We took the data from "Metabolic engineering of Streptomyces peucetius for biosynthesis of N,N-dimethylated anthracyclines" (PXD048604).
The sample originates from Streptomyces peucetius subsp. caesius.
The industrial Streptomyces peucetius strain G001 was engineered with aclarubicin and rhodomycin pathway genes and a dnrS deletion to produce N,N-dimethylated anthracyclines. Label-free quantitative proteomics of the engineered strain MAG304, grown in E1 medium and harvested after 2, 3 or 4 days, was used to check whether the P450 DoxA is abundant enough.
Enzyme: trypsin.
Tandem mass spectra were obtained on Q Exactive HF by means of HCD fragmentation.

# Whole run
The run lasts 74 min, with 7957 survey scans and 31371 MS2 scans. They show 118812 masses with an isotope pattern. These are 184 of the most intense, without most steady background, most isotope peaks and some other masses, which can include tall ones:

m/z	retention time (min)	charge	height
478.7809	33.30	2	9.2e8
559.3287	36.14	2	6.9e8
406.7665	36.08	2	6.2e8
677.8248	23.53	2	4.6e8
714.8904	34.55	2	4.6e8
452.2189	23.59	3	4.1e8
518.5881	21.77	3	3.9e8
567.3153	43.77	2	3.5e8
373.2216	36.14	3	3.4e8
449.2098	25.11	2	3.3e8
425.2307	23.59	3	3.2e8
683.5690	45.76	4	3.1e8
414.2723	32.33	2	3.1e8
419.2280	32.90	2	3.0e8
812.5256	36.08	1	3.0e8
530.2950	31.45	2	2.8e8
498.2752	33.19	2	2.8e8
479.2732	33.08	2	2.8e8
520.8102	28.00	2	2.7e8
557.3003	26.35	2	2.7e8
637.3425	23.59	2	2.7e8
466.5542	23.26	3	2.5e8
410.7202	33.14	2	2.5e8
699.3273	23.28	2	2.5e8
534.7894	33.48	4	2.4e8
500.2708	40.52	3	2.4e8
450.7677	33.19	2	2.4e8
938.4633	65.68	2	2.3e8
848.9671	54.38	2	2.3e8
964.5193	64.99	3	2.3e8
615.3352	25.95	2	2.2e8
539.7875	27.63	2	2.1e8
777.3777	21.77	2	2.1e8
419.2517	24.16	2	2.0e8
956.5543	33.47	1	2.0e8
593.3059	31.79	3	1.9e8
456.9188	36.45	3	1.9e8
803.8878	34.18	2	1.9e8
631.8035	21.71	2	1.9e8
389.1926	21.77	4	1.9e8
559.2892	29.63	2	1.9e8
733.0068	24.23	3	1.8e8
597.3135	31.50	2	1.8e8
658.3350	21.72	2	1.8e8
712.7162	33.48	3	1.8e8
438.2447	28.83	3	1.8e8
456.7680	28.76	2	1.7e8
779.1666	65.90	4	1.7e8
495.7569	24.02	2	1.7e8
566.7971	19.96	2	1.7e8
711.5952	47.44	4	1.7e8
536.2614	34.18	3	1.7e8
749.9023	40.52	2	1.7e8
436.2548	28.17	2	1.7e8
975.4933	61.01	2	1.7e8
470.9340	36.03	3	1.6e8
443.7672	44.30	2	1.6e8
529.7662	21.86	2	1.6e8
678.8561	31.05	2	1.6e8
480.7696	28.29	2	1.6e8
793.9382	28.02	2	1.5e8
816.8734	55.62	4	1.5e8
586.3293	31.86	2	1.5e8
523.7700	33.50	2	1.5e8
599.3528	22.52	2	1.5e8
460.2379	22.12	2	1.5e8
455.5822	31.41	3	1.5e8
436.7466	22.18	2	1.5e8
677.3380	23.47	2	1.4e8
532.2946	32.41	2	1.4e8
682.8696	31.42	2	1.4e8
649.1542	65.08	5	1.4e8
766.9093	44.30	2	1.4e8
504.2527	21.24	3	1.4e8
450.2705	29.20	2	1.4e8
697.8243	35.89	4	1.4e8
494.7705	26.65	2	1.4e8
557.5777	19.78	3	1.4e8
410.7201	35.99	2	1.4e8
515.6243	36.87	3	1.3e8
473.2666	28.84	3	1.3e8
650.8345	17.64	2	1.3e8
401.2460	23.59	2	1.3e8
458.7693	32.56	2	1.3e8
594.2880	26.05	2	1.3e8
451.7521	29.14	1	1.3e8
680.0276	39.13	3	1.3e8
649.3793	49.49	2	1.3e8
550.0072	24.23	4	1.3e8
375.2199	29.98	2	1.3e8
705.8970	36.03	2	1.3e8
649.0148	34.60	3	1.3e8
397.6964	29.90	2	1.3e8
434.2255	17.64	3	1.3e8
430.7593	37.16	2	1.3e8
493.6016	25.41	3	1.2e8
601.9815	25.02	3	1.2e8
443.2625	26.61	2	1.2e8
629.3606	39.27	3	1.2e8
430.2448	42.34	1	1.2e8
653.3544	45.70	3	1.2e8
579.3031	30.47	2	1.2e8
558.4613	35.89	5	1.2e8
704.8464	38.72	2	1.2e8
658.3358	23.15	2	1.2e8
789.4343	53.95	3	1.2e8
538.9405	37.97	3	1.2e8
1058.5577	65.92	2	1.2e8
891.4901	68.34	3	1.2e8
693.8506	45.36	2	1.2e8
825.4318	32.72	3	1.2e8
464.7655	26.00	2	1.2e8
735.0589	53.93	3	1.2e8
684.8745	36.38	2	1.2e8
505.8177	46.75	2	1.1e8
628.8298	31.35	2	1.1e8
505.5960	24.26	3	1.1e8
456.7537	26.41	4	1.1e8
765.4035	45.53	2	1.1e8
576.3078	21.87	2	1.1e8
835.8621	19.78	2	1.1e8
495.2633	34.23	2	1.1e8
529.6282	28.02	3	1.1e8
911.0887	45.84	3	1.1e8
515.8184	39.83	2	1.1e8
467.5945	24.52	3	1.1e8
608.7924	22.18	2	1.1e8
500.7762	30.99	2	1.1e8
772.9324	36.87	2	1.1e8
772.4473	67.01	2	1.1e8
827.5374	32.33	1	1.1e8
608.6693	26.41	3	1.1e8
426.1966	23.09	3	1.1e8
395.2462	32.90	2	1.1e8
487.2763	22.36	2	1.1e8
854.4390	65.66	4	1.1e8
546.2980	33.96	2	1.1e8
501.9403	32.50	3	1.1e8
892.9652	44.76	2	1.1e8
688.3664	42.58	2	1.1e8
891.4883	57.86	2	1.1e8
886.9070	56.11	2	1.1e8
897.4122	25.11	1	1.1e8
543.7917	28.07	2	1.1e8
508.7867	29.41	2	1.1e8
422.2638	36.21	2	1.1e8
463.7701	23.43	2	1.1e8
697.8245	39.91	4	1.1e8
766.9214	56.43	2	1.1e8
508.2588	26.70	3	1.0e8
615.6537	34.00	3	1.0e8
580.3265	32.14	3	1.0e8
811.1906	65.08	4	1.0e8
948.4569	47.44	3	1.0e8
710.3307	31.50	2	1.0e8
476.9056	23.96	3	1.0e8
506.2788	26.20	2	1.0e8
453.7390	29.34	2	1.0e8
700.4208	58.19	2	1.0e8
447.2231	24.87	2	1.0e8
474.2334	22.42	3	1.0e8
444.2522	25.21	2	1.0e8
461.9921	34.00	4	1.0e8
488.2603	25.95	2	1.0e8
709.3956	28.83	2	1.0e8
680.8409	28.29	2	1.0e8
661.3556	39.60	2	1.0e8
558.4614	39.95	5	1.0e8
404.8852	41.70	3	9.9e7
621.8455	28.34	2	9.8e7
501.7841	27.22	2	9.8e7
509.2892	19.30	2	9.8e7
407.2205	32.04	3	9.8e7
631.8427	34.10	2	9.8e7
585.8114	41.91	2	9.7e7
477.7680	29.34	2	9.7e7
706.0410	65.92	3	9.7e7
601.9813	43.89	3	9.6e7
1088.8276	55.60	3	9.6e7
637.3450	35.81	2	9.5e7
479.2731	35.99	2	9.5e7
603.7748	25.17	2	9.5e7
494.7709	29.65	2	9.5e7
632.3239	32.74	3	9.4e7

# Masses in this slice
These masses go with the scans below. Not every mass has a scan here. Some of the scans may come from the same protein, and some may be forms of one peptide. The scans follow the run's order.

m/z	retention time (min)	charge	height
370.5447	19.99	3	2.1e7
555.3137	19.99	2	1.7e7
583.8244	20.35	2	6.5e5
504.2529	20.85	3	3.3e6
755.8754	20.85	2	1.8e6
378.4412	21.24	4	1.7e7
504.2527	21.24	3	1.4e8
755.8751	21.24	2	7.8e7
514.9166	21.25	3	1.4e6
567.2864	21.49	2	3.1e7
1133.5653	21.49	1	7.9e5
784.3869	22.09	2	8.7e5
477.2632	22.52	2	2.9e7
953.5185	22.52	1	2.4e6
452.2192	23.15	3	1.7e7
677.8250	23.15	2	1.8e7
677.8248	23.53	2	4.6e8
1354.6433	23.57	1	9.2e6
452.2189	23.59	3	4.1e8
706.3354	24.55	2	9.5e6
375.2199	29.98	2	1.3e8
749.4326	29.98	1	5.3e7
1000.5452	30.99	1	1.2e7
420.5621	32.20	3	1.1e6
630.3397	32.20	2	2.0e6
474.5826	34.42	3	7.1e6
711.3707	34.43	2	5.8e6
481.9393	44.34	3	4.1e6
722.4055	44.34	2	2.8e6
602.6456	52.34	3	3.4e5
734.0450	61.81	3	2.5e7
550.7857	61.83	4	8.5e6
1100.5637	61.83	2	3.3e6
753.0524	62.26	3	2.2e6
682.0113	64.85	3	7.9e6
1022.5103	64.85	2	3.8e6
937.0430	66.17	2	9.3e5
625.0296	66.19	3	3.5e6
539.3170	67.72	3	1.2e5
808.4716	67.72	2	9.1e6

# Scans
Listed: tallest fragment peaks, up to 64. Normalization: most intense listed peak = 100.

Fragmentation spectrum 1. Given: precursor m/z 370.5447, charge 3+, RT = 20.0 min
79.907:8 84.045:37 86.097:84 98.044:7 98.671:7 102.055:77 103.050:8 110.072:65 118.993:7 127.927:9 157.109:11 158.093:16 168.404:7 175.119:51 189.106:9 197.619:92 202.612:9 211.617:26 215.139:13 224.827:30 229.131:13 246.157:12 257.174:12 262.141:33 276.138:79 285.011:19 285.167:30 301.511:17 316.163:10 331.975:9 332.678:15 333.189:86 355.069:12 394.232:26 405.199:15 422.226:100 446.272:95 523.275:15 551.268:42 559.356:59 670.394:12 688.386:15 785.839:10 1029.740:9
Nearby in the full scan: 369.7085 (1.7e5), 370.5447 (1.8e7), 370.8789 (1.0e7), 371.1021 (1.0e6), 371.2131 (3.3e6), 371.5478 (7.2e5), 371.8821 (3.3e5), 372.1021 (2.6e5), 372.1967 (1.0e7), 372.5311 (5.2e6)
Annotation:
m/z 175.119: y1
m/z 246.157: y2
m/z 333.189: y3
m/z 446.272: y4
m/z 559.356: y5
m/z 285.167: b2
m/z 422.226: b3
m/z 211.617: b3(2+)
m/z 551.268: b4
m/z 276.138: b4(2+)
m/z 332.678: b5(2+)
m/z 157.109: y1-H2O
m/z 158.093: y1-NH3
m/z 229.131: y2-NH3
m/z 316.163: y3-NH3
m/z 670.394: y6-H2O
m/z 405.199: b3-NH3
m/z 202.612: b3-H2O(2+)
m/z 257.174: a2
m/z 394.232: a3
m/z 523.275: a4
m/z 84.045: imm. E-H2O
m/z 86.097: imm. L/I
m/z 102.055: imm. E
m/z 110.072: imm. H
Ranked matches:
1. RQHELLSAR (near certain, 99%)
Source protein: MerR family transcriptional regulator (OGH68_20370, A0ABY6ICW9)

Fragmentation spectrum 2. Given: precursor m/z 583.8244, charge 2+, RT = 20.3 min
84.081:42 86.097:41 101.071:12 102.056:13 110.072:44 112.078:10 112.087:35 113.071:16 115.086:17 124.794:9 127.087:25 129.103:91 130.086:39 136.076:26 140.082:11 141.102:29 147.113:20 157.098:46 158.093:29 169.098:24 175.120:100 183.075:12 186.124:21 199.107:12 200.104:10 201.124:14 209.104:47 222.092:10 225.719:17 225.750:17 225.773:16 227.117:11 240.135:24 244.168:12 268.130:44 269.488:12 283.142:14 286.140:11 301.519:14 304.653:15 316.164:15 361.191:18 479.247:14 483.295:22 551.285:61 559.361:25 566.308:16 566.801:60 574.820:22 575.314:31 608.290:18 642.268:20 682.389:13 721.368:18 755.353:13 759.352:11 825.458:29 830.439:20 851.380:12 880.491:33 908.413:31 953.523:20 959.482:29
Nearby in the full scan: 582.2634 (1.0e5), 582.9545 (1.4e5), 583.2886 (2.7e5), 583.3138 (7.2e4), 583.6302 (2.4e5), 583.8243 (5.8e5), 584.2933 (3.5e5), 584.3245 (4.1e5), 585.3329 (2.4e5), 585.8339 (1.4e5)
Relative to scan 1, this peptide measures about 57.02 Da heavier. Recurring here: that scan's y1 and y5. Moved by the same mass, divided by the ion's charge: scan 1's b3 to 479.247, b4 to 608.290, b4(2+) to 304.653, b5(2+) to 361.191.
Annotation:
m/z 175.120: y1
m/z 559.361: y5
m/z 825.458: y7
m/z 953.523: y8
m/z 479.247: b3
m/z 608.290: b4
m/z 304.653: b4(2+)
m/z 721.368: b5
m/z 361.191: b5(2+)
m/z 158.093: y1-NH3
m/z 316.164: y3-NH3
m/z 574.820: parent-H2O(2+)
m/z 575.314: parent-NH3(2+)
m/z 86.097: imm. L/I
m/z 101.071: imm. Q
m/z 102.056: imm. E
m/z 110.072: imm. H
m/z 112.087: imm. R-NH3
Ranked matches:
1. [+57.0215]-RQHELLSAR (likely, 65%)
Source protein: MerR family transcriptional regulator (OGH68_20370, A0ABY6ICW9), if the peptide is right

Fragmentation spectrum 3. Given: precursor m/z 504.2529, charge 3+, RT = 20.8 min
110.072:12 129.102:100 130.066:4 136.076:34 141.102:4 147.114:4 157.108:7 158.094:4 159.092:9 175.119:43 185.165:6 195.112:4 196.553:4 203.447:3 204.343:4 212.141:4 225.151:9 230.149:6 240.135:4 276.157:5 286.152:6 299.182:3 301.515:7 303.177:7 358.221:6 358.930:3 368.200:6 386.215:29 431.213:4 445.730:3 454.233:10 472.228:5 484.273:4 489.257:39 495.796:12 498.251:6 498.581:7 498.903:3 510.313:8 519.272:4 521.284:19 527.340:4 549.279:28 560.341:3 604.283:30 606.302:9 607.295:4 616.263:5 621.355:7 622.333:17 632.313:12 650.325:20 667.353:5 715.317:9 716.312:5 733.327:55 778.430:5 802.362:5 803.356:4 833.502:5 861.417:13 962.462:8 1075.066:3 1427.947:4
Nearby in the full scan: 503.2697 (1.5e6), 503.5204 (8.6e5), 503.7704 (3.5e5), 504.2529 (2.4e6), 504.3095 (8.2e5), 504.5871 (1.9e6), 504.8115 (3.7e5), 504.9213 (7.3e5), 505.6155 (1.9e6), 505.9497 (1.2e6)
Annotation:
m/z 175.119: y1
m/z 303.177: y2
m/z 489.257: y3
m/z 604.283: y4
m/z 733.327: y5
m/z 861.417: y6
m/z 431.213: y6(2+)
m/z 962.462: y7
m/z 299.182: b3
m/z 386.215: b4
m/z 549.279: b5
m/z 650.325: b6
m/z 778.430: b7
m/z 454.233: b8(2+)
m/z 157.108: y1-H2O
m/z 158.094: y1-NH3
m/z 286.152: y2-NH3
m/z 472.228: y3-NH3
m/z 715.317: y5-H2O
m/z 368.200: b4-H2O
m/z 632.313: b6-H2O
m/z 358.221: a4
m/z 521.284: a5
m/z 622.333: a6
m/z 498.251: parent-H2O(3+)
m/z 498.581: parent-NH3(3+)
m/z 212.141: TK-H2O internal
m/z 230.149: TK internal
m/z 136.076: imm. Y
m/z 159.092: imm. W
Ranked matches:
1. RAASYTKEDWQR (near certain, 99%)
Source protein: MerR family transcriptional regulator (OGH68_20370, A0ABY6ICW9)

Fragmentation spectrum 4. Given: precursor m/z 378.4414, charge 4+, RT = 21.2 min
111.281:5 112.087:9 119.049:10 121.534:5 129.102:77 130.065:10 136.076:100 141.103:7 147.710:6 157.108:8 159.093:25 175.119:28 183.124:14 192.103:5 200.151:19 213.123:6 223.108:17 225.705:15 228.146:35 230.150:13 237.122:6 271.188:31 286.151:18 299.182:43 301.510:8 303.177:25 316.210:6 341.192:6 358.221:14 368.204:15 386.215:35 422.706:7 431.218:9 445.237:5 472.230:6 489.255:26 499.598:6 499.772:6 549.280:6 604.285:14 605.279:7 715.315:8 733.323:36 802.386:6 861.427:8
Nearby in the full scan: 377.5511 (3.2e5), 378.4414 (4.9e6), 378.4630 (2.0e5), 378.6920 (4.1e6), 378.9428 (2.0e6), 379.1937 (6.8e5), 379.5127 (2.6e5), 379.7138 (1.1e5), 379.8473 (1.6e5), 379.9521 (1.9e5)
Same neutral mass as scan 3, in a different charge state and at about the same time. Recurring here: scan 3's b5, y1, y2, y3, y4, y5, y6 and y6(2+).
Annotation:
m/z 175.119: y1
m/z 303.177: y2
m/z 489.255: y3
m/z 604.285: y4
m/z 733.323: y5
m/z 861.427: y6
m/z 431.218: y6(2+)
m/z 228.146: b2
m/z 299.182: b3
m/z 386.215: b4
m/z 549.280: b5
m/z 157.108: y1-H2O
m/z 286.151: y2-NH3
m/z 472.230: y3-NH3
m/z 715.315: y5-H2O
m/z 422.706: y6-NH3(2+)
m/z 368.204: b4-H2O
m/z 200.151: a2
m/z 271.188: a3
m/z 358.221: a4
m/z 230.150: TK internal
m/z 112.087: imm. R-NH3
m/z 136.076: imm. Y
m/z 159.093: imm. W
Ranked matches:
1. RAASYTKEDWQR (near certain, 99%)
Source protein: MerR family transcriptional regulator (OGH68_20370, A0ABY6ICW9)

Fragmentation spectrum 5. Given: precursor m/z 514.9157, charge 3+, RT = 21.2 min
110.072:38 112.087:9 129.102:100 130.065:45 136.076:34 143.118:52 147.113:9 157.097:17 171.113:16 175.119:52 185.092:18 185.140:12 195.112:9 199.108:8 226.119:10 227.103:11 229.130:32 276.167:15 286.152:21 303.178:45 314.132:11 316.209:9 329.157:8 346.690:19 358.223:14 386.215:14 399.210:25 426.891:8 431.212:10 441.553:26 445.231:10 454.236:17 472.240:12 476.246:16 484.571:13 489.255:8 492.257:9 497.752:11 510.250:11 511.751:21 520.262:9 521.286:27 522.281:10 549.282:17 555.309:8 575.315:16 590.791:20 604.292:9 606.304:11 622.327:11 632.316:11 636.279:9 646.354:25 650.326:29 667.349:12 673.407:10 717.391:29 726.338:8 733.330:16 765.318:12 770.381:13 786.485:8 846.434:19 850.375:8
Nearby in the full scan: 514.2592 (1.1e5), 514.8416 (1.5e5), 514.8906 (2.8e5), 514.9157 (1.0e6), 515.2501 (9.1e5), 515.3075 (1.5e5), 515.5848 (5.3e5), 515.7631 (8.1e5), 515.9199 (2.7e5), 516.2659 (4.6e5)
Relative to scan 3, this peptide measures about 31.99 Da heavier. Shared peaks include scan 3's b4, b5, b6, b8(2+), y1 and y2. Shifted by that mass: scan 3's y4 to 636.279, y5 to 765.318.
Annotation:
m/z 175.119: y1
m/z 303.178: y2
m/z 636.279: y4
m/z 765.318: y5
m/z 386.215: b4
m/z 549.282: b5
m/z 650.326: b6
m/z 454.236: b8(2+)
m/z 511.751: b9(2+)
m/z 286.152: y2-NH3
m/z 632.316: b6-H2O
m/z 445.231: b8-H2O(2+)
m/z 358.223: a4
m/z 521.286: a5
m/z 112.087: imm. R-NH3
m/z 136.076: imm. Y
Ranked matches:
1. RAASYTKEDW[+31.9898]QR (likely, 75%)
Source protein: MerR family transcriptional regulator (OGH68_20370, A0ABY6ICW9), if the peptide is right

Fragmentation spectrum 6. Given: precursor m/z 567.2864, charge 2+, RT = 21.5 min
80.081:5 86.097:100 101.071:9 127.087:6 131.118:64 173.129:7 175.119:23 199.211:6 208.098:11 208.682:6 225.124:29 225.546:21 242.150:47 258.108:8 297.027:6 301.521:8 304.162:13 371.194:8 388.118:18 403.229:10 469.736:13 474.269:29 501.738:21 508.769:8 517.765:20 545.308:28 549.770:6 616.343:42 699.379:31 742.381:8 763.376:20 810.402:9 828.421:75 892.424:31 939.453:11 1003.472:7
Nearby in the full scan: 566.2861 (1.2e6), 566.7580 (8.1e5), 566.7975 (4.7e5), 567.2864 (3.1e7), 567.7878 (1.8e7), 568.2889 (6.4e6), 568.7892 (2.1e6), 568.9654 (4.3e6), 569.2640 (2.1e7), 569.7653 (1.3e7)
Annotation:
m/z 175.119: y1
m/z 304.162: y2
m/z 403.229: y3
m/z 474.269: y4
m/z 545.308: y5
m/z 616.343: y6
m/z 763.376: y7
m/z 892.424: y8
m/z 242.150: b2
m/z 371.194: b3
m/z 699.379: y7-CH4SO
m/z 828.421: y8-CH4SO
m/z 501.738: y9-H2O(2+)
m/z 225.124: b2-NH3
m/z 258.108: QE internal
m/z 86.097: imm. L/I
m/z 101.071: imm. Q
Ranked matches:
1. LQEM[+15.9949]AAAVER (near certain, 99%)
Source protein: MerR family transcriptional regulator (OGH68_20370, A0ABY6ICW9)

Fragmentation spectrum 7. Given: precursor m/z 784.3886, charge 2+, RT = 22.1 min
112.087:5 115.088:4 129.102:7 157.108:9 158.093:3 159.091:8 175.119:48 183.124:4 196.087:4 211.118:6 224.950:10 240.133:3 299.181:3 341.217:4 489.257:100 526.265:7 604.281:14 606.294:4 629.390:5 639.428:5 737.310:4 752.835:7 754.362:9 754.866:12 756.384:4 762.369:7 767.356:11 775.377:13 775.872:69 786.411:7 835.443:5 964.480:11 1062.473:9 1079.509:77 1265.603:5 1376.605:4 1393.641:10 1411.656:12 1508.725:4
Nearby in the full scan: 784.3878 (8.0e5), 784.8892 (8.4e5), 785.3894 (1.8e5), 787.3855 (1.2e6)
Annotation:
m/z 175.119: y1
m/z 489.257: y3
m/z 604.281: y4
m/z 1411.656: y11
m/z 299.181: b3
m/z 835.443: b7
m/z 964.480: b8
m/z 1079.509: b9
m/z 1265.603: b10
m/z 1393.641: b11
m/z 157.108: y1-H2O
m/z 158.093: y1-NH3
m/z 211.118: b2-NH3
m/z 1062.473: b9-NH3
m/z 1376.605: b11-NH3
m/z 775.377: parent-H2O(2+)
m/z 775.872: parent-NH3(2+)
m/z 112.087: imm. R-NH3
m/z 159.091: imm. W
Ranked matches:
1. RAASYTK[+57.0215]EDWQR (toss-up, 45%)
Source protein: MerR family transcriptional regulator (OGH68_20370, A0ABY6ICW9), if the peptide is right

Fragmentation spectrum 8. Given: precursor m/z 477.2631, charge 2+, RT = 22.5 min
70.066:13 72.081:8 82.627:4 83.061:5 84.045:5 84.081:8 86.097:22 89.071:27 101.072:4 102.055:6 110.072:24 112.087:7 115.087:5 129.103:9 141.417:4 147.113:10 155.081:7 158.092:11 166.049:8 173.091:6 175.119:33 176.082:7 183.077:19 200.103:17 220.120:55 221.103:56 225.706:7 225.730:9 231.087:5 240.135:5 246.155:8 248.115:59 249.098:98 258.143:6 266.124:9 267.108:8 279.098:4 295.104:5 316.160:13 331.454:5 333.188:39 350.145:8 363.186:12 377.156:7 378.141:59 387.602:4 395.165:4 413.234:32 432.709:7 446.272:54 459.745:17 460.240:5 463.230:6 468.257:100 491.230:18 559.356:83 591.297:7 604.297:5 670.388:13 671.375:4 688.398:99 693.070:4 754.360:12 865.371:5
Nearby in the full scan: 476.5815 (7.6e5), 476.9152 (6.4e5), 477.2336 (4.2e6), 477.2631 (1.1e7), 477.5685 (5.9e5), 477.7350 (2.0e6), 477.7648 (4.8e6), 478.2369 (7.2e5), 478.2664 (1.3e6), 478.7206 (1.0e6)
Relative to scan 1, this peptide measures about 156.10 Da lighter. Shared peaks include that scan's y1, y2, y3, y4 and y5. Shifted by that mass: scan 1's b3 to 266.124 (b2 here), b4 to 395.165 (b3 here).
Annotation:
m/z 175.119: y1
m/z 246.155: y2
m/z 333.188: y3
m/z 446.272: y4
m/z 559.356: y5
m/z 688.398: y6
m/z 413.234: y7(2+)
m/z 266.124: b2
m/z 395.165: b3
m/z 158.092: y1-NH3
m/z 316.160: y3-NH3
m/z 670.388: y6-H2O
m/z 671.375: y6-NH3
m/z 248.115: b2-H2O
m/z 249.098: b2-NH3
m/z 377.156: b3-H2O
m/z 378.141: b3-NH3
m/z 491.230: b4-NH3
m/z 101.072: a1
m/z 468.257: parent-H2O(2+)
m/z 267.108: HE internal
m/z 84.045: imm. E-H2O
m/z 86.097: imm. L/I
m/z 102.055: imm. E
m/z 110.072: imm. H
m/z 112.087: imm. R-NH3
Ranked matches:
1. QHELLSAR (near certain, 99%)
Source protein: MerR family transcriptional regulator (OGH68_20370, A0ABY6ICW9)

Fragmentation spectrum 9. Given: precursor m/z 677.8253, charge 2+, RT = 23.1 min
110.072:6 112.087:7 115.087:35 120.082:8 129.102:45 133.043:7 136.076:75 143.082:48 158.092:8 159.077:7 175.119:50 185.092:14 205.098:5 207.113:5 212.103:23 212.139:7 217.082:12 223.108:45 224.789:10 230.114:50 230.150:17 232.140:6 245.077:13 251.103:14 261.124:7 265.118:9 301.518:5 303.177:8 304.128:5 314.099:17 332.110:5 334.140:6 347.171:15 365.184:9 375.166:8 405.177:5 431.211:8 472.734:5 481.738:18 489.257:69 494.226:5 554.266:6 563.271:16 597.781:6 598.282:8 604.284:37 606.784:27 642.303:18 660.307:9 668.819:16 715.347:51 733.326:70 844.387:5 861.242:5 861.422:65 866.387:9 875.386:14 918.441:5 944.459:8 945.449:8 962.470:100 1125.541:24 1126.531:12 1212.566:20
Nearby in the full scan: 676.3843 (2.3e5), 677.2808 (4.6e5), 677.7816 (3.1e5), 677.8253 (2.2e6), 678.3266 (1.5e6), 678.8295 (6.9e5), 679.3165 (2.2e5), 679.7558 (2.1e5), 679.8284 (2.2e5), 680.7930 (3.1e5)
Relative to scan 4, the neutral mass is about 156.10 Da lighter. Shared peaks include scan 4's y1, y2, y3, y4, y5, y6 and y6(2+). Moved by the same mass: scan 4's b3 to 143.082 (b2 here), b4 to 230.114 (b3 here).
Annotation:
m/z 175.119: y1
m/z 303.177: y2
m/z 489.257: y3
m/z 604.284: y4
m/z 733.326: y5
m/z 861.422: y6
m/z 431.211: y6(2+)
m/z 962.470: y7
m/z 481.738: y7(2+)
m/z 1125.541: y8
m/z 563.271: y8(2+)
m/z 1212.566: y9
m/z 606.784: y9(2+)
m/z 642.303: y10(2+)
m/z 143.082: b2
m/z 230.114: b3
m/z 494.226: b5
m/z 866.387: b8
m/z 158.092: y1-NH3
m/z 844.387: y6-NH3
m/z 944.459: y7-H2O
m/z 945.449: y7-NH3
m/z 472.734: y7-H2O(2+)
m/z 554.266: y8-H2O(2+)
m/z 597.781: y9-H2O(2+)
m/z 212.103: b3-H2O
m/z 375.166: b4-H2O
m/z 115.087: a2
m/z 668.819: parent-H2O(2+)
m/z 159.077: AS internal
m/z 212.139: TK-H2O internal
m/z 217.082: ED-CO internal
m/z 223.108: SY-CO internal
m/z 230.150: TK internal
m/z 245.077: ED internal
m/z 251.103: SY internal
m/z 265.118: YT internal
m/z 112.087: imm. R-NH3
m/z 136.076: imm. Y
m/z 598.282: y9-H2O(2+)+i
Ranked matches:
1. AASYTKEDWQR (near certain, 99%)
Source protein: MerR family transcriptional regulator (OGH68_20370, A0ABY6ICW9)

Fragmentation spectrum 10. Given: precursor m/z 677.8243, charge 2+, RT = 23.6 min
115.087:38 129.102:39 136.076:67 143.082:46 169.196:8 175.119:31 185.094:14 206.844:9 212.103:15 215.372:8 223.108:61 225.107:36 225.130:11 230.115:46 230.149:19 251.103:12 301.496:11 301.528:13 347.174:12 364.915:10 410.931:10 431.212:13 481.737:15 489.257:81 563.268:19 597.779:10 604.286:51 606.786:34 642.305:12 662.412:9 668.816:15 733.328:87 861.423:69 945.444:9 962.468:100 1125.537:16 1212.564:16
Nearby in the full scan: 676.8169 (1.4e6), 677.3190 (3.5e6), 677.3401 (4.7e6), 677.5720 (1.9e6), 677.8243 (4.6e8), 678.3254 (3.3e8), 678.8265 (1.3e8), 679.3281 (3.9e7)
The same precursor as scan 9. Recurring here: scan 9's y6(2+), y7, y7(2+), y8, y8(2+), y9, y9(2+) and y10(2+).
Annotation:
m/z 175.119: y1
m/z 489.257: y3
m/z 604.286: y4
m/z 733.328: y5
m/z 861.423: y6
m/z 431.212: y6(2+)
m/z 962.468: y7
m/z 481.737: y7(2+)
m/z 1125.537: y8
m/z 563.268: y8(2+)
m/z 1212.564: y9
m/z 606.786: y9(2+)
m/z 642.305: y10(2+)
m/z 143.082: b2
m/z 230.115: b3
m/z 945.444: y7-NH3
m/z 597.779: y9-H2O(2+)
m/z 212.103: b3-H2O
m/z 115.087: a2
m/z 668.816: parent-H2O(2+)
m/z 223.108: SY-CO internal
m/z 230.149: TK internal
m/z 251.103: SY internal
m/z 136.076: imm. Y
Ranked matches:
1. AASYTKEDWQR (near certain, 99%)
Source protein: MerR family transcriptional regulator (OGH68_20370, A0ABY6ICW9)

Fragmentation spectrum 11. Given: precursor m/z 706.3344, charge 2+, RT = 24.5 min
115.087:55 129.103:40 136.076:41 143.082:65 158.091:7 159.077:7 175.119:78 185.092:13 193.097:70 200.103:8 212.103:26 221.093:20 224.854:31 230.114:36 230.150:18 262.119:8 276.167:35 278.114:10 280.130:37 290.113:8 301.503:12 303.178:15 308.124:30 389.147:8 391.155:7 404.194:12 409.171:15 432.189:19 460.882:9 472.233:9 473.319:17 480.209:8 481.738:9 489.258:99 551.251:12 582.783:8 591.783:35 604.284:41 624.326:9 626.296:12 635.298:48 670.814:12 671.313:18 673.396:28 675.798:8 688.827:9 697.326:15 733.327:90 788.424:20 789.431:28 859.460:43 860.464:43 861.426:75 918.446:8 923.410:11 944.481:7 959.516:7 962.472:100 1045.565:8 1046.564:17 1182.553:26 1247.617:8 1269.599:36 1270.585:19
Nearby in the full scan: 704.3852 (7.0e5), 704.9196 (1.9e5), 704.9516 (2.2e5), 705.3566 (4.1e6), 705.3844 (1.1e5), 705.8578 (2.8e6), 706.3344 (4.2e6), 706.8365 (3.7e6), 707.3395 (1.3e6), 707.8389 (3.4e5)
Annotation: no ion series assigned
Ranked matches: unidentified

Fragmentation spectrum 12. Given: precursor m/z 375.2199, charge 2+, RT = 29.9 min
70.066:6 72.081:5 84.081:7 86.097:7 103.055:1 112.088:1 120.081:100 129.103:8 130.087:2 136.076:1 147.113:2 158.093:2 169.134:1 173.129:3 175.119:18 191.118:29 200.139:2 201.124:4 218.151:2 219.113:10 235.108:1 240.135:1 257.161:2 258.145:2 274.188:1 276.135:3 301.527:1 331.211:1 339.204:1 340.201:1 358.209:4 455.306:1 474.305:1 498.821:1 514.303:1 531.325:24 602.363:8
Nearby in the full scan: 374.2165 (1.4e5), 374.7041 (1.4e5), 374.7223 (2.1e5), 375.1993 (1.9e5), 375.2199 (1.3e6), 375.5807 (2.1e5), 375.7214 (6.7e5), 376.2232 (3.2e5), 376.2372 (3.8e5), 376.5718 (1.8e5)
Annotation:
m/z 175.119: y1
m/z 274.188: y2
m/z 474.305: y4
m/z 531.325: y5
m/z 602.363: y6
m/z 219.113: b2
m/z 276.135: b3
m/z 158.093: y1-NH3
m/z 257.161: y2-NH3
m/z 358.209: y3-NH3
m/z 514.303: y5-NH3
m/z 191.118: a2
m/z 173.129: VT-CO internal
m/z 201.124: VT internal
m/z 240.135: GVT-H2O internal
m/z 258.145: GVT internal
m/z 72.081: imm. V
m/z 112.088: imm. R-NH3
m/z 120.081: imm. F
Ranked matches:
1. FAGVTVR (near certain, 99%)
Source protein: MerR family transcriptional regulator (OGH68_20370, A0ABY6ICW9)

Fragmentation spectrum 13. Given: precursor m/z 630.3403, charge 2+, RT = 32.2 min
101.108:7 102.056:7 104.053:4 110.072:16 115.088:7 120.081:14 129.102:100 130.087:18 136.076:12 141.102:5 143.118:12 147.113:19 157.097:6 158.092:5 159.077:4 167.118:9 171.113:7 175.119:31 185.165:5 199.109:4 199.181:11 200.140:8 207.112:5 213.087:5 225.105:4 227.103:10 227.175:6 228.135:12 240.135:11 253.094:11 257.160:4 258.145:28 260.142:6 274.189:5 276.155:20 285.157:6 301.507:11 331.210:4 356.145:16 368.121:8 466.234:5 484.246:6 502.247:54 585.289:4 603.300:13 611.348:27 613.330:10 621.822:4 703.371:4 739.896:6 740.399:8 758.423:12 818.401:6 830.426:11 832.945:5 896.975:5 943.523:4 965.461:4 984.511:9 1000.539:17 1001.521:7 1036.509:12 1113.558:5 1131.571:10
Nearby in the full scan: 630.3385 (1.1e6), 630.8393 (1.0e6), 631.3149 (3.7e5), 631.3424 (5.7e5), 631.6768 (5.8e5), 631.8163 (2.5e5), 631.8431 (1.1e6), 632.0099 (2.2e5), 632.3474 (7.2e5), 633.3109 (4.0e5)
Annotation:
m/z 147.113: y1
m/z 276.155: y2
m/z 502.247: y4
m/z 603.300: y5
m/z 830.426: y7
m/z 943.523: y8
m/z 1000.539: y9
m/z 1131.571: y10
m/z 260.142: b2
m/z 758.423: b7
m/z 984.511: b9
m/z 1113.558: b10
m/z 129.102: y1-H2O
m/z 130.087: y1-NH3
m/z 258.145: y2-H2O
m/z 484.246: y4-H2O
m/z 585.289: y5-H2O
m/z 101.108: a1
m/z 621.822: parent-NH3(2+)
m/z 285.157: GIN internal
m/z 356.145: PEE internal
m/z 102.056: imm. E
m/z 104.053: imm. M
Ranked matches:
1. KMGINLTPEEK (near certain, 99%)
Source protein: MerR family transcriptional regulator (OGH68_20370, A0ABY6ICW9)

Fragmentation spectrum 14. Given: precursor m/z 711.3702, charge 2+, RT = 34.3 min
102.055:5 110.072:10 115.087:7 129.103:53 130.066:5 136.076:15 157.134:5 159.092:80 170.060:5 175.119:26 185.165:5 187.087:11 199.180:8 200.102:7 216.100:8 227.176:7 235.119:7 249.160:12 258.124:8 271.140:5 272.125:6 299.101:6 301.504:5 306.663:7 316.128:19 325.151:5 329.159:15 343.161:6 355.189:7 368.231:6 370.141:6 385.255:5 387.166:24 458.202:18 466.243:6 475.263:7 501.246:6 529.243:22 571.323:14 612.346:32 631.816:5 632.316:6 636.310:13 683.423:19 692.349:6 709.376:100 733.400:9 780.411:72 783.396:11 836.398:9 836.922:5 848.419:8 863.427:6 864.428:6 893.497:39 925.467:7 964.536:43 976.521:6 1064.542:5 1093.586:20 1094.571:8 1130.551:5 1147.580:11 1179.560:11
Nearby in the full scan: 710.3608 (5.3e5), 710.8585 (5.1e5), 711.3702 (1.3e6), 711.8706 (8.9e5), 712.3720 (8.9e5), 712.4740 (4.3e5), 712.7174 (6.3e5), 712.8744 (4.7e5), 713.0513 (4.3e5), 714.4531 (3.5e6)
Annotation:
m/z 175.119: y1
m/z 475.263: y4
m/z 709.376: y6
m/z 355.189: y6(2+)
m/z 780.411: y7
m/z 893.497: y8
m/z 964.536: y9
m/z 1093.586: y10
m/z 329.159: b3
m/z 458.202: b4
m/z 529.243: b5
m/z 692.349: y6-NH3
m/z 631.816: y11-NH3(2+)
m/z 115.087: a2
m/z 501.246: a5
m/z 200.102: AQ internal
m/z 235.119: PH internal
m/z 258.124: AW internal
m/z 316.128: WE internal
m/z 387.166: AWE internal
m/z 102.055: imm. E
m/z 110.072: imm. H
m/z 159.092: imm. W
m/z 632.316: y11-NH3(2+)+i
Ranked matches:
1. AAWEAIAPHAQTR (near certain, 99%)
Source protein: Glutamate--tRNA ligase (gltX, A0ABY6IC94)

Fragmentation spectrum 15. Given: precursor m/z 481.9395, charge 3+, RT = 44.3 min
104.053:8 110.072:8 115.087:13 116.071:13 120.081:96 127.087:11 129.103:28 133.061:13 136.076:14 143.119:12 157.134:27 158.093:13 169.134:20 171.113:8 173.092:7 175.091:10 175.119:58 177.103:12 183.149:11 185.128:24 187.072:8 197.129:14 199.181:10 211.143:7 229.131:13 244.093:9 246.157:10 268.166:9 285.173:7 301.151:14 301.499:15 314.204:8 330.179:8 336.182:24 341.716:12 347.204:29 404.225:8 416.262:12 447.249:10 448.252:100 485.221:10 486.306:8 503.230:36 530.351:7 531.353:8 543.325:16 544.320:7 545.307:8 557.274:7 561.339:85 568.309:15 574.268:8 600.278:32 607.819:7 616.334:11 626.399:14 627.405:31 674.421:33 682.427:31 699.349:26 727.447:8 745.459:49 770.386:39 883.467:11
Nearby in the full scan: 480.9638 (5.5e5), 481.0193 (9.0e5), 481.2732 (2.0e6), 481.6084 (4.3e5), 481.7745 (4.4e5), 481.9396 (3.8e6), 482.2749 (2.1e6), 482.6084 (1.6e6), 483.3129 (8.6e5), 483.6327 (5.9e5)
Annotation:
m/z 175.119: y1
m/z 246.157: y2
m/z 347.204: y3
m/z 448.252: y4
m/z 561.339: y5
m/z 674.421: y6
m/z 745.459: y7
m/z 503.230: b5
m/z 600.278: b6
m/z 699.349: b7
m/z 770.386: b8
m/z 883.467: b9
m/z 158.093: y1-NH3
m/z 229.131: y2-NH3
m/z 330.179: y3-NH3
m/z 543.325: y5-H2O
m/z 727.447: y7-H2O
m/z 485.221: b5-H2O
m/z 175.091: a2
m/z 143.119: VA-CO internal
m/z 157.134: AL-CO internal
m/z 169.134: PV-CO internal
m/z 171.113: VA internal
m/z 173.092: TA internal
m/z 185.128: AL internal
m/z 197.129: PV internal
m/z 268.166: PVA internal
m/z 301.151: KGD internal
m/z 104.053: imm. M
Ranked matches:
1. AMKGDPVALLTTAR (near certain, 99%)
Source protein: Glutamate--tRNA ligase (gltX, A0ABY6IC94)

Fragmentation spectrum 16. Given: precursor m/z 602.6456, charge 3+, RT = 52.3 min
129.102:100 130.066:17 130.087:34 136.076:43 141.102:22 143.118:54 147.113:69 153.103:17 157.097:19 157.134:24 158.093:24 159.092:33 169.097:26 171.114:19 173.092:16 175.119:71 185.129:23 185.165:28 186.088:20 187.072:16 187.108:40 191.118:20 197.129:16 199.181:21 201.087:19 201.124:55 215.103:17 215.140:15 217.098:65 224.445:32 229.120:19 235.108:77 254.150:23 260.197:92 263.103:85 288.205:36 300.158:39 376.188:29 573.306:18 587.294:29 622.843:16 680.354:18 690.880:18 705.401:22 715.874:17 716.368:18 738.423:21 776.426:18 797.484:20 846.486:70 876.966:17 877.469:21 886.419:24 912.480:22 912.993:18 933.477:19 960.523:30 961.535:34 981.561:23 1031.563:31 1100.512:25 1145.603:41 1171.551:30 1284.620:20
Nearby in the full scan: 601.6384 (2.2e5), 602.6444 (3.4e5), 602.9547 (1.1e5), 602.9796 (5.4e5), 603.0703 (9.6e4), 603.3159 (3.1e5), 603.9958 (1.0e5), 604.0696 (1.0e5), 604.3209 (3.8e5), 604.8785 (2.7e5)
Annotation:
m/z 147.113: y1
m/z 260.197: y2
m/z 846.486: y7
m/z 960.523: y8
m/z 1031.563: y9
m/z 1145.603: y10
m/z 573.306: y10(2+)
m/z 622.843: y11(2+)
m/z 680.354: y12(2+)
m/z 715.874: y13(2+)
m/z 263.103: b2
m/z 376.188: b3
m/z 129.102: y1-H2O
m/z 130.087: y1-NH3
m/z 235.108: a2
m/z 300.158: DLA internal
m/z 587.294: PARFD internal
Ranked matches:
1. FDLADVNANPARFDLK (near certain, 99%)
Source protein: Glutamate--tRNA ligase (gltX, A0ABY6IC94)

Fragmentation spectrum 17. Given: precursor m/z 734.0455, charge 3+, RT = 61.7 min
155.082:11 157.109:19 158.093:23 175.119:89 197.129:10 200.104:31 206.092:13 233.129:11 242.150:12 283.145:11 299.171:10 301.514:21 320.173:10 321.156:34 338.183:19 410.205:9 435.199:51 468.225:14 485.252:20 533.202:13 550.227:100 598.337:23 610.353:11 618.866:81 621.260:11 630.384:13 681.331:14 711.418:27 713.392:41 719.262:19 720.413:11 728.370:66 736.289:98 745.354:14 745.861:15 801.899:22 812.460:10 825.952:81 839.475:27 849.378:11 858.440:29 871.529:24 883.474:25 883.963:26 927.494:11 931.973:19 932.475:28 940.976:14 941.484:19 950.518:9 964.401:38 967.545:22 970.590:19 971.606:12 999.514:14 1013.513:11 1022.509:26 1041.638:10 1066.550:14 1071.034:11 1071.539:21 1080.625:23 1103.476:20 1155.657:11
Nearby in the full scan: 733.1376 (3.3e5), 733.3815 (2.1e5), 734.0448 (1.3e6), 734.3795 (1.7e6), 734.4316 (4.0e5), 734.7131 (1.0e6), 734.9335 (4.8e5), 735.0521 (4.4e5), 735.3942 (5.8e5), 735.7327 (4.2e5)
Annotation:
m/z 175.119: y1
m/z 338.183: y2
m/z 485.252: y3
m/z 598.337: y4
m/z 711.418: y5
m/z 839.475: y6
m/z 967.545: y7
m/z 1080.625: y8
m/z 618.866: y9(2+)
m/z 825.952: y13(2+)
m/z 883.474: y14(2+)
m/z 940.976: y15(2+)
m/z 1022.509: y16(2+)
m/z 320.173: b2
m/z 435.199: b3
m/z 550.227: b4
m/z 621.260: b5
m/z 736.289: b6
m/z 849.378: b7
m/z 964.401: b8
m/z 681.331: b11(2+)
m/z 745.354: b12(2+)
m/z 801.899: b13(2+)
m/z 858.440: b14(2+)
m/z 931.973: b15(2+)
m/z 1013.513: b16(2+)
m/z 157.109: y1-H2O
m/z 158.093: y1-NH3
m/z 321.156: y2-NH3
m/z 468.225: y3-NH3
m/z 950.518: y7-NH3
m/z 610.353: y9-NH3(2+)
m/z 932.475: y15-NH3(2+)
m/z 533.202: b4-NH3
m/z 719.262: b6-NH3
m/z 1103.476: b9-NH3
m/z 728.370: parent-NH3(3+)
m/z 242.150: LQ internal
m/z 745.861: b12(2+)+i
m/z 941.484: y15(2+)+i
Ranked matches:
1. RYDDADLDRLQQILFYR (near certain, 99%)
Source protein: MerR family transcriptional regulator (OGH68_20370, A0ABY6ICW9)

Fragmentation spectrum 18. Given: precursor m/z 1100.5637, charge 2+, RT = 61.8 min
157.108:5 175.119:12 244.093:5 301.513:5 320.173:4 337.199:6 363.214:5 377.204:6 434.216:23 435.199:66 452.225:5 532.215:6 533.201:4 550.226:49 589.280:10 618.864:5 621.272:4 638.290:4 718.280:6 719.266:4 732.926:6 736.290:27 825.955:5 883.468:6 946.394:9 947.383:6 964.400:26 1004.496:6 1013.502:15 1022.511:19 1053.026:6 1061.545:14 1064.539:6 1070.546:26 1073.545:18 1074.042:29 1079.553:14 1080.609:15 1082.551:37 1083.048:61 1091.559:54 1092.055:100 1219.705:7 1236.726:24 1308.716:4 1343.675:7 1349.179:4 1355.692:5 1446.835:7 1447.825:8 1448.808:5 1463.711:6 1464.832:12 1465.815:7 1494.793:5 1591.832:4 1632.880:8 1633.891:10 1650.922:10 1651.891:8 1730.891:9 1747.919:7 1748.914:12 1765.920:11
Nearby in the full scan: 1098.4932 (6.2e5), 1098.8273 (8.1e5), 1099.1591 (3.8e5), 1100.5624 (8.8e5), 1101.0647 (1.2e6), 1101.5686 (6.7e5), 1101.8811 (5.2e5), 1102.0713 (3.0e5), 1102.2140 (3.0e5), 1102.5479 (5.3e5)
Same neutral mass as scan 17, at another charge and at about the same time. Shared peaks include scan 17's b8, b16(2+), y1, y8, y9(2+), y13(2+), y14(2+) and y16(2+).
Annotation:
m/z 175.119: y1
m/z 1080.609: y8
m/z 1236.726: y9
m/z 618.864: y9(2+)
m/z 1464.832: y11
m/z 732.926: y11(2+)
m/z 825.955: y13(2+)
m/z 1765.920: y14
m/z 883.468: y14(2+)
m/z 1022.511: y16(2+)
m/z 320.173: b2
m/z 435.199: b3
m/z 550.226: b4
m/z 621.272: b5
m/z 736.290: b6
m/z 964.400: b8
m/z 1013.502: b16(2+)
m/z 157.108: y1-H2O
m/z 1219.705: y9-NH3
m/z 1446.835: y11-H2O
m/z 1447.825: y11-NH3
m/z 1632.880: y13-H2O
m/z 1633.891: y13-NH3
m/z 1747.919: y14-H2O
m/z 1748.914: y14-NH3
m/z 532.215: b4-H2O
m/z 533.201: b4-NH3
m/z 718.280: b6-H2O
m/z 719.266: b6-NH3
m/z 946.394: b8-H2O
m/z 947.383: b8-NH3
m/z 1004.496: b16-H2O(2+)
m/z 1091.559: parent-H2O(2+)
m/z 1092.055: parent-NH3(2+)
Ranked matches:
1. RYDDADLDRLQQILFYR (near certain, 99%)
Source protein: MerR family transcriptional regulator (OGH68_20370, A0ABY6ICW9)

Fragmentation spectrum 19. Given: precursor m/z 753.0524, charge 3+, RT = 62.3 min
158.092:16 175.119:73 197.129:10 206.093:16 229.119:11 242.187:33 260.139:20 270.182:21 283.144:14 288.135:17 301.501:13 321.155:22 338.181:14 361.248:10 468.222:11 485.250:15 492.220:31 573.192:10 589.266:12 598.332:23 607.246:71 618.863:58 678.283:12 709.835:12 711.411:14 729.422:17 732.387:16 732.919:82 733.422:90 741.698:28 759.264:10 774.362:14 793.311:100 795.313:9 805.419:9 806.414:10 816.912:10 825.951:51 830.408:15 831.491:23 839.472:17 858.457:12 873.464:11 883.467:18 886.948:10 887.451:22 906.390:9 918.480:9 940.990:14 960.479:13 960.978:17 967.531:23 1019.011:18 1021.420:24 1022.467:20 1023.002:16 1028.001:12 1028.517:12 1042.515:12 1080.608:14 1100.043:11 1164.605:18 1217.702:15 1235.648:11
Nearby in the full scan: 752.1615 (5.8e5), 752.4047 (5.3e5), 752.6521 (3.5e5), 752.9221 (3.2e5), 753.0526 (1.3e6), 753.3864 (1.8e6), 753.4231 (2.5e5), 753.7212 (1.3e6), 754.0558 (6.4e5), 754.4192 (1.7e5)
Compared with scan 17, the neutral mass is about 57.02 Da heavier. Shared peaks include that scan's y5, y6, y7, y8, y9(2+), y13(2+), y14(2+) and y15(2+). Shifted by that mass: that scan's b3 to 492.220, b4 to 607.246, b5 to 678.283, b6 to 793.311, b7 to 906.390.
Annotation:
m/z 175.119: y1
m/z 338.181: y2
m/z 485.250: y3
m/z 598.332: y4
m/z 711.411: y5
m/z 839.472: y6
m/z 967.531: y7
m/z 1080.608: y8
m/z 618.863: y9(2+)
m/z 732.919: y11(2+)
m/z 825.951: y13(2+)
m/z 883.467: y14(2+)
m/z 940.990: y15(2+)
m/z 492.220: b3
m/z 607.246: b4
m/z 678.283: b5
m/z 793.311: b6
m/z 906.390: b7
m/z 1021.420: b8
m/z 589.266: b9(2+)
m/z 709.835: b11(2+)
m/z 830.408: b13(2+)
m/z 886.948: b14(2+)
m/z 960.479: b15(2+)
m/z 158.092: y1-NH3
m/z 321.155: y2-NH3
m/z 468.222: y3-NH3
m/z 229.119: DL internal
m/z 733.422: y11(2+)+i
m/z 887.451: b14(2+)+i
m/z 960.978: b15(2+)+i
Ranked matches:
1. [+57.0215]-RYDDADLDRLQQILFYR (toss-up, 55%)
2. RYD[+57.0215]DADLDRLQQILFYR (long shot, 10%)
Localization is not certain.
Source protein: MerR family transcriptional regulator (OGH68_20370, A0ABY6ICW9), if the peptide is right

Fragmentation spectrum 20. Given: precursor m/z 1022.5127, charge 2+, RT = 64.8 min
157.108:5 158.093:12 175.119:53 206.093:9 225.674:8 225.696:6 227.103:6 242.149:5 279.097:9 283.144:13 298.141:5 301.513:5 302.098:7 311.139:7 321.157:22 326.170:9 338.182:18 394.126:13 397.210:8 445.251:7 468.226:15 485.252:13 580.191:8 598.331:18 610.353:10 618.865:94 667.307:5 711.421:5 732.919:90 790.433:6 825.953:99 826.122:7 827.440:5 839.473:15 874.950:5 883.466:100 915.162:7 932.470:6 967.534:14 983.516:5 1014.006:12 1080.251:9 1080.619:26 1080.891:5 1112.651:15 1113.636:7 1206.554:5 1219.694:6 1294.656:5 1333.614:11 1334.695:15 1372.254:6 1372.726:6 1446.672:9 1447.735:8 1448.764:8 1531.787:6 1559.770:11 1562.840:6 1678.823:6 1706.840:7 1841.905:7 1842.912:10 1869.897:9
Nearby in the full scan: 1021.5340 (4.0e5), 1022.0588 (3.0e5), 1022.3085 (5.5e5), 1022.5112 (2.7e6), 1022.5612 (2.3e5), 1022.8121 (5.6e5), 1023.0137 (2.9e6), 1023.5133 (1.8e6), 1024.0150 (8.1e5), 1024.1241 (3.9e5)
Against scan 18, the neutral mass is about 156.10 Da lighter. The peaks in common include that scan's y1, y8, y9(2+), y11(2+), y13(2+) and y14(2+). Shifted by that mass: scan 18's b3 to 279.097 (b2 here), b4 to 394.126 (b3 here), b6 to 580.191 (b5 here).
Annotation:
m/z 175.119: y1
m/z 338.182: y2
m/z 485.252: y3
m/z 598.331: y4
m/z 711.421: y5
m/z 839.473: y6
m/z 967.534: y7
m/z 1080.619: y8
m/z 618.865: y9(2+)
m/z 732.919: y11(2+)
m/z 790.433: y12(2+)
m/z 825.953: y13(2+)
m/z 883.466: y14(2+)
m/z 279.097: b2
m/z 394.126: b3
m/z 580.191: b5
m/z 1333.614: b11
m/z 667.307: b11(2+)
m/z 1446.672: b12
m/z 1559.770: b13
m/z 1706.840: b14
m/z 1869.897: b15
m/z 157.108: y1-H2O
m/z 158.093: y1-NH3
m/z 321.157: y2-NH3
m/z 468.226: y3-NH3
m/z 1219.694: y9-NH3
m/z 610.353: y9-NH3(2+)
m/z 1562.840: y12-NH3
m/z 874.950: y14-NH3(2+)
m/z 932.470: y15-NH3(2+)
m/z 1841.905: a15
m/z 1014.006: parent-NH3(2+)
m/z 242.149: LQ internal
m/z 283.144: FY-CO internal
m/z 302.098: DDA internal
m/z 311.139: FY internal
m/z 1842.912: a15+i
Ranked matches:
1. YDDADLDRLQQILFYR (near certain, 99%)
Source protein: MerR family transcriptional regulator (OGH68_20370, A0ABY6ICW9)

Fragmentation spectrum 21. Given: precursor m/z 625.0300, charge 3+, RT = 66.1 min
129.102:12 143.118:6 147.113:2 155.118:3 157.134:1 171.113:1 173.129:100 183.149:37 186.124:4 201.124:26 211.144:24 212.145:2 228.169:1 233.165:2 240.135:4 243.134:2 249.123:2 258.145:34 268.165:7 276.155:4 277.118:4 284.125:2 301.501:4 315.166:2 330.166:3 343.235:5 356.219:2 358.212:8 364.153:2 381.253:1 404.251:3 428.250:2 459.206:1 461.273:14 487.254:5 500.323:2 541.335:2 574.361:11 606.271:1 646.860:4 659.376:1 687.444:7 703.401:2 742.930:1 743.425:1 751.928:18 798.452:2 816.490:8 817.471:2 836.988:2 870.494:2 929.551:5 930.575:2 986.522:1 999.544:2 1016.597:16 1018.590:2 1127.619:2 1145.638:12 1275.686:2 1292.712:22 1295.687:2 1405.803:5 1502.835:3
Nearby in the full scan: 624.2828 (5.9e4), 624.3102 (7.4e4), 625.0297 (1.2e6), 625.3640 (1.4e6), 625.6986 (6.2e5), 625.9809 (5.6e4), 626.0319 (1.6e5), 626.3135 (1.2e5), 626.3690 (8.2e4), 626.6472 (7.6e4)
Annotation:
m/z 147.113: y1
m/z 276.155: y2
m/z 404.251: y3
m/z 461.273: y4
m/z 574.361: y5
m/z 687.444: y6
m/z 816.490: y7
m/z 1016.597: y9
m/z 1145.638: y10
m/z 1292.712: y11
m/z 646.860: y11(2+)
m/z 1405.803: y12
m/z 703.401: y12(2+)
m/z 1502.835: y13
m/z 751.928: y13(2+)
m/z 836.988: y15(2+)
m/z 201.124: b2
m/z 258.145: b3
m/z 129.102: y1-H2O
m/z 1275.686: y11-NH3
m/z 742.930: y13-H2O(2+)
m/z 240.135: b3-H2O
m/z 173.129: a2
m/z 143.118: GL-CO internal
m/z 171.113: GL internal
m/z 183.149: LP-CO internal
m/z 186.124: GK internal
m/z 211.144: LP internal
m/z 243.134: LE internal
m/z 249.123: FE-CO internal
m/z 268.165: GLP internal
m/z 277.118: FE internal
m/z 315.166: GKE internal
m/z 330.166: ESL internal
m/z 356.219: LEI internal
m/z 358.212: PLF internal
m/z 364.153: FES internal
m/z 381.253: GLPL internal
m/z 428.250: LGKE internal
m/z 459.206: ESLE internal
m/z 487.254: PLFE internal
m/z 212.145: LP internal+i
m/z 743.425: y13-H2O(2+)+i
Ranked matches:
1. TVGLPLFESLEILGKEK (near certain, 99%)
Source protein: Glutamate--tRNA ligase (gltX, A0ABY6IC94)

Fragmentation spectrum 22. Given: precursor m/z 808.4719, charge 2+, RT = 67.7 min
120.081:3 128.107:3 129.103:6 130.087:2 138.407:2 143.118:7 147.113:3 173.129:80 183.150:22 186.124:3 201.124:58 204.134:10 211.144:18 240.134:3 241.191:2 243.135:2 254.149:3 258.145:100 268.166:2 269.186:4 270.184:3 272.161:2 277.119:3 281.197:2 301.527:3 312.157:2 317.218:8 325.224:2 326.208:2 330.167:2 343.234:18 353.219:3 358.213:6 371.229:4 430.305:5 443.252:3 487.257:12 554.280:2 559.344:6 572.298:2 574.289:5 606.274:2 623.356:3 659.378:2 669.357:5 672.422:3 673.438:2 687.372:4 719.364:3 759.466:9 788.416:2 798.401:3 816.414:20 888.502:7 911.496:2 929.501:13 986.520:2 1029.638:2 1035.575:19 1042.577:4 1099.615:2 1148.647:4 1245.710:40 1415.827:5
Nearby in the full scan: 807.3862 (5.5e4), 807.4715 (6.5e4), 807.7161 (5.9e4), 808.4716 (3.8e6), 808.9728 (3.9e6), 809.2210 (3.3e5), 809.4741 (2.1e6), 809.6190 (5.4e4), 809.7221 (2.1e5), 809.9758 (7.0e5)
Against scan 21, the neutral mass is about 257.14 Da lighter. Shared peaks include that scan's b2, b3 and y1. Shifted by that mass: scan 21's y4 to 204.134 (y2 here), y5 to 317.218 (y3 here), y6 to 430.305 (y4 here), y7 to 559.344 (y5 here), y9 to 759.466 (y7 here).
Annotation:
m/z 147.113: y1
m/z 204.134: y2
m/z 317.218: y3
m/z 430.305: y4
m/z 559.344: y5
m/z 672.422: y6
m/z 759.466: y7
m/z 888.502: y8
m/z 1035.575: y9
m/z 1148.647: y10
m/z 1245.710: y11
m/z 623.356: y11(2+)
m/z 1415.827: y13
m/z 201.124: b2
m/z 258.145: b3
m/z 371.229: b4
m/z 129.103: y1-H2O
m/z 130.087: y1-NH3
m/z 186.124: y2-H2O
m/z 240.134: b3-H2O
m/z 353.219: b4-H2O
m/z 173.129: a2
m/z 343.234: a4
m/z 183.150: LP-CO internal
m/z 211.144: LP internal
m/z 243.135: LE internal
m/z 268.166: GLP internal
m/z 270.184: VGL internal
m/z 277.119: FE internal
m/z 312.157: ESL-H2O internal
m/z 330.167: ESL internal
m/z 358.213: PLF internal
m/z 443.252: SLEI internal
m/z 487.257: PLFE internal
m/z 574.289: PLFES internal
m/z 687.372: PLFESL internal
m/z 120.081: imm. F
Ranked matches:
1. TVGLPLFESLEILGK (near certain, 99%)
Source protein: Glutamate--tRNA ligase (gltX, A0ABY6IC94)

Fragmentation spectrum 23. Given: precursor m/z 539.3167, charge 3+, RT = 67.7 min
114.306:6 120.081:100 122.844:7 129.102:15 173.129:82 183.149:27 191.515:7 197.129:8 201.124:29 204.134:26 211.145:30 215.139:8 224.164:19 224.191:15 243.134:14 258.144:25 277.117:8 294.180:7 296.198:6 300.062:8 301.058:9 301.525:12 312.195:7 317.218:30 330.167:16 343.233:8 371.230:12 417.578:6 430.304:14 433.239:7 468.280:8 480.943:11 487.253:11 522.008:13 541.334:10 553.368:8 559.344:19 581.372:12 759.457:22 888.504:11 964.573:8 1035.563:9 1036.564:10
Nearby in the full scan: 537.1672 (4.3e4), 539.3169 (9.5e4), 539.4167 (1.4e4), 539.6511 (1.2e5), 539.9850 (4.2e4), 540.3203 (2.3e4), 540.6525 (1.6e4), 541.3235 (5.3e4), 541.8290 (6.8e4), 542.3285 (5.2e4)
The same neutral mass as scan 22, at another charge and at about the same time. Shared peaks include that scan's b4, y2, y3, y4, y5, y7, y8 and y9.
Annotation:
m/z 204.134: y2
m/z 317.218: y3
m/z 430.304: y4
m/z 559.344: y5
m/z 759.457: y7
m/z 888.504: y8
m/z 1035.563: y9
m/z 201.124: b2
m/z 258.144: b3
m/z 371.230: b4
m/z 468.280: b5
m/z 581.372: b6
m/z 129.102: y1-H2O
m/z 541.334: y5-H2O
m/z 173.129: a2
m/z 343.233: a4
m/z 553.368: a6
m/z 183.149: LP-CO internal
m/z 211.145: LP internal
m/z 215.139: LE-CO internal
m/z 243.134: LE internal
m/z 277.117: FE internal
m/z 330.167: ESL internal
m/z 487.253: PLFE internal
m/z 120.081: imm. F
m/z 1036.564: y9+i
Ranked matches:
1. TVGLPLFESLEILGK (near certain, 99%)
Source protein: Glutamate--tRNA ligase (gltX, A0ABY6IC94)

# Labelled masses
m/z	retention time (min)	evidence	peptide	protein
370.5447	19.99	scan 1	RQHELLSAR	MerR family transcriptional regulator (A0ABY6ICW9)
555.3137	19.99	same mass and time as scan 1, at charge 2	RQHELLSAR	MerR family transcriptional regulator (A0ABY6ICW9)
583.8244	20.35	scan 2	[+57.0215]-RQHELLSAR (uncertain)	MerR family transcriptional regulator (A0ABY6ICW9), if the peptide is right
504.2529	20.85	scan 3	RAASYTKEDWQR	MerR family transcriptional regulator (A0ABY6ICW9)
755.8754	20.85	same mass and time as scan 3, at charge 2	RAASYTKEDWQR	MerR family transcriptional regulator (A0ABY6ICW9)
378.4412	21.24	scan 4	RAASYTKEDWQR	MerR family transcriptional regulator (A0ABY6ICW9)
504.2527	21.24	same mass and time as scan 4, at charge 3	RAASYTKEDWQR	MerR family transcriptional regulator (A0ABY6ICW9)
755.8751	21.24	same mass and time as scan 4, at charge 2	RAASYTKEDWQR	MerR family transcriptional regulator (A0ABY6ICW9)
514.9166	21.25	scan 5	RAASYTKEDW[+31.9898]QR (uncertain)	MerR family transcriptional regulator (A0ABY6ICW9), if the peptide is right
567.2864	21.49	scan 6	LQEM[+15.9949]AAAVER	MerR family transcriptional regulator (A0ABY6ICW9)
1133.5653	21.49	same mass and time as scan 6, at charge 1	LQEM[+15.9949]AAAVER	MerR family transcriptional regulator (A0ABY6ICW9)
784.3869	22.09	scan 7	RAASYTK[+57.0215]EDWQR (only a guess)	MerR family transcriptional regulator (A0ABY6ICW9), if the peptide is right
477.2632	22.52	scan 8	QHELLSAR	MerR family transcriptional regulator (A0ABY6ICW9)
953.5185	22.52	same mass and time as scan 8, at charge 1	QHELLSAR	MerR family transcriptional regulator (A0ABY6ICW9)
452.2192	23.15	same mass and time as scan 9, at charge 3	AASYTKEDWQR	MerR family transcriptional regulator (A0ABY6ICW9)
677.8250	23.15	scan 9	AASYTKEDWQR	MerR family transcriptional regulator (A0ABY6ICW9)
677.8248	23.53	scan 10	AASYTKEDWQR	MerR family transcriptional regulator (A0ABY6ICW9)
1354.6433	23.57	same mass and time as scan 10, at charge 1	AASYTKEDWQR	MerR family transcriptional regulator (A0ABY6ICW9)
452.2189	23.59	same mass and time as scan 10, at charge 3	AASYTKEDWQR	MerR family transcriptional regulator (A0ABY6ICW9)
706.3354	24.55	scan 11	not assigned	-
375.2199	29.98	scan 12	FAGVTVR	MerR family transcriptional regulator (A0ABY6ICW9)
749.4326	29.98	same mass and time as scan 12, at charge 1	FAGVTVR	MerR family transcriptional regulator (A0ABY6ICW9)
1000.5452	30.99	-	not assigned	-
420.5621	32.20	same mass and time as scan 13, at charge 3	KMGINLTPEEK	MerR family transcriptional regulator (A0ABY6ICW9)
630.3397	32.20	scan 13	KMGINLTPEEK	MerR family transcriptional regulator (A0ABY6ICW9)
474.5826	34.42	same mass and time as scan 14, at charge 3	AAWEAIAPHAQTR	gltX
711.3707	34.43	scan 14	AAWEAIAPHAQTR	gltX
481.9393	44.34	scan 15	AMKGDPVALLTTAR	gltX
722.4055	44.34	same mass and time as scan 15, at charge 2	AMKGDPVALLTTAR	gltX
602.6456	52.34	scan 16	FDLADVNANPARFDLK	gltX
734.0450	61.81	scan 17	RYDDADLDRLQQILFYR	MerR family transcriptional regulator (A0ABY6ICW9)
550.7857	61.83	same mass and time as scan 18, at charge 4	RYDDADLDRLQQILFYR	MerR family transcriptional regulator (A0ABY6ICW9)
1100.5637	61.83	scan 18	RYDDADLDRLQQILFYR	MerR family transcriptional regulator (A0ABY6ICW9)
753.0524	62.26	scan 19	[+57.0215]-RYDDADLDRLQQILFYR (uncertain)	MerR family transcriptional regulator (A0ABY6ICW9), if the peptide is right
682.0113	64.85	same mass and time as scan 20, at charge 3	YDDADLDRLQQILFYR	MerR family transcriptional regulator (A0ABY6ICW9)
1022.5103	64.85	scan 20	YDDADLDRLQQILFYR	MerR family transcriptional regulator (A0ABY6ICW9)
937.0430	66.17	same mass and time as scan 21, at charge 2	TVGLPLFESLEILGKEK	gltX
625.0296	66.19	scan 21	TVGLPLFESLEILGKEK	gltX
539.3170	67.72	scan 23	TVGLPLFESLEILGK	gltX
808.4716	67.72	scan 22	TVGLPLFESLEILGK	gltX

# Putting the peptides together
- Scans 1, 3, 4, 6, 8, 9, 10, 12, 13, 17, 18 and 20: 9 peptides of MerR family transcriptional regulator (OGH68_20370, A0ABY6ICW9). These scans cover residues 11-17, 40-56, 82-90, 94-103, 109-119 and 151-162 of its 252 residues. Scans 2, 5, 7 and 19 may belong here too.
- Scans 14, 15, 16, 21, 22 and 23: 5 peptides of Glutamate--tRNA ligase (gltX, A0ABY6IC94). These scans cover residues 308-323, 364-376, 405-418 and 462-478 of its 492 residues.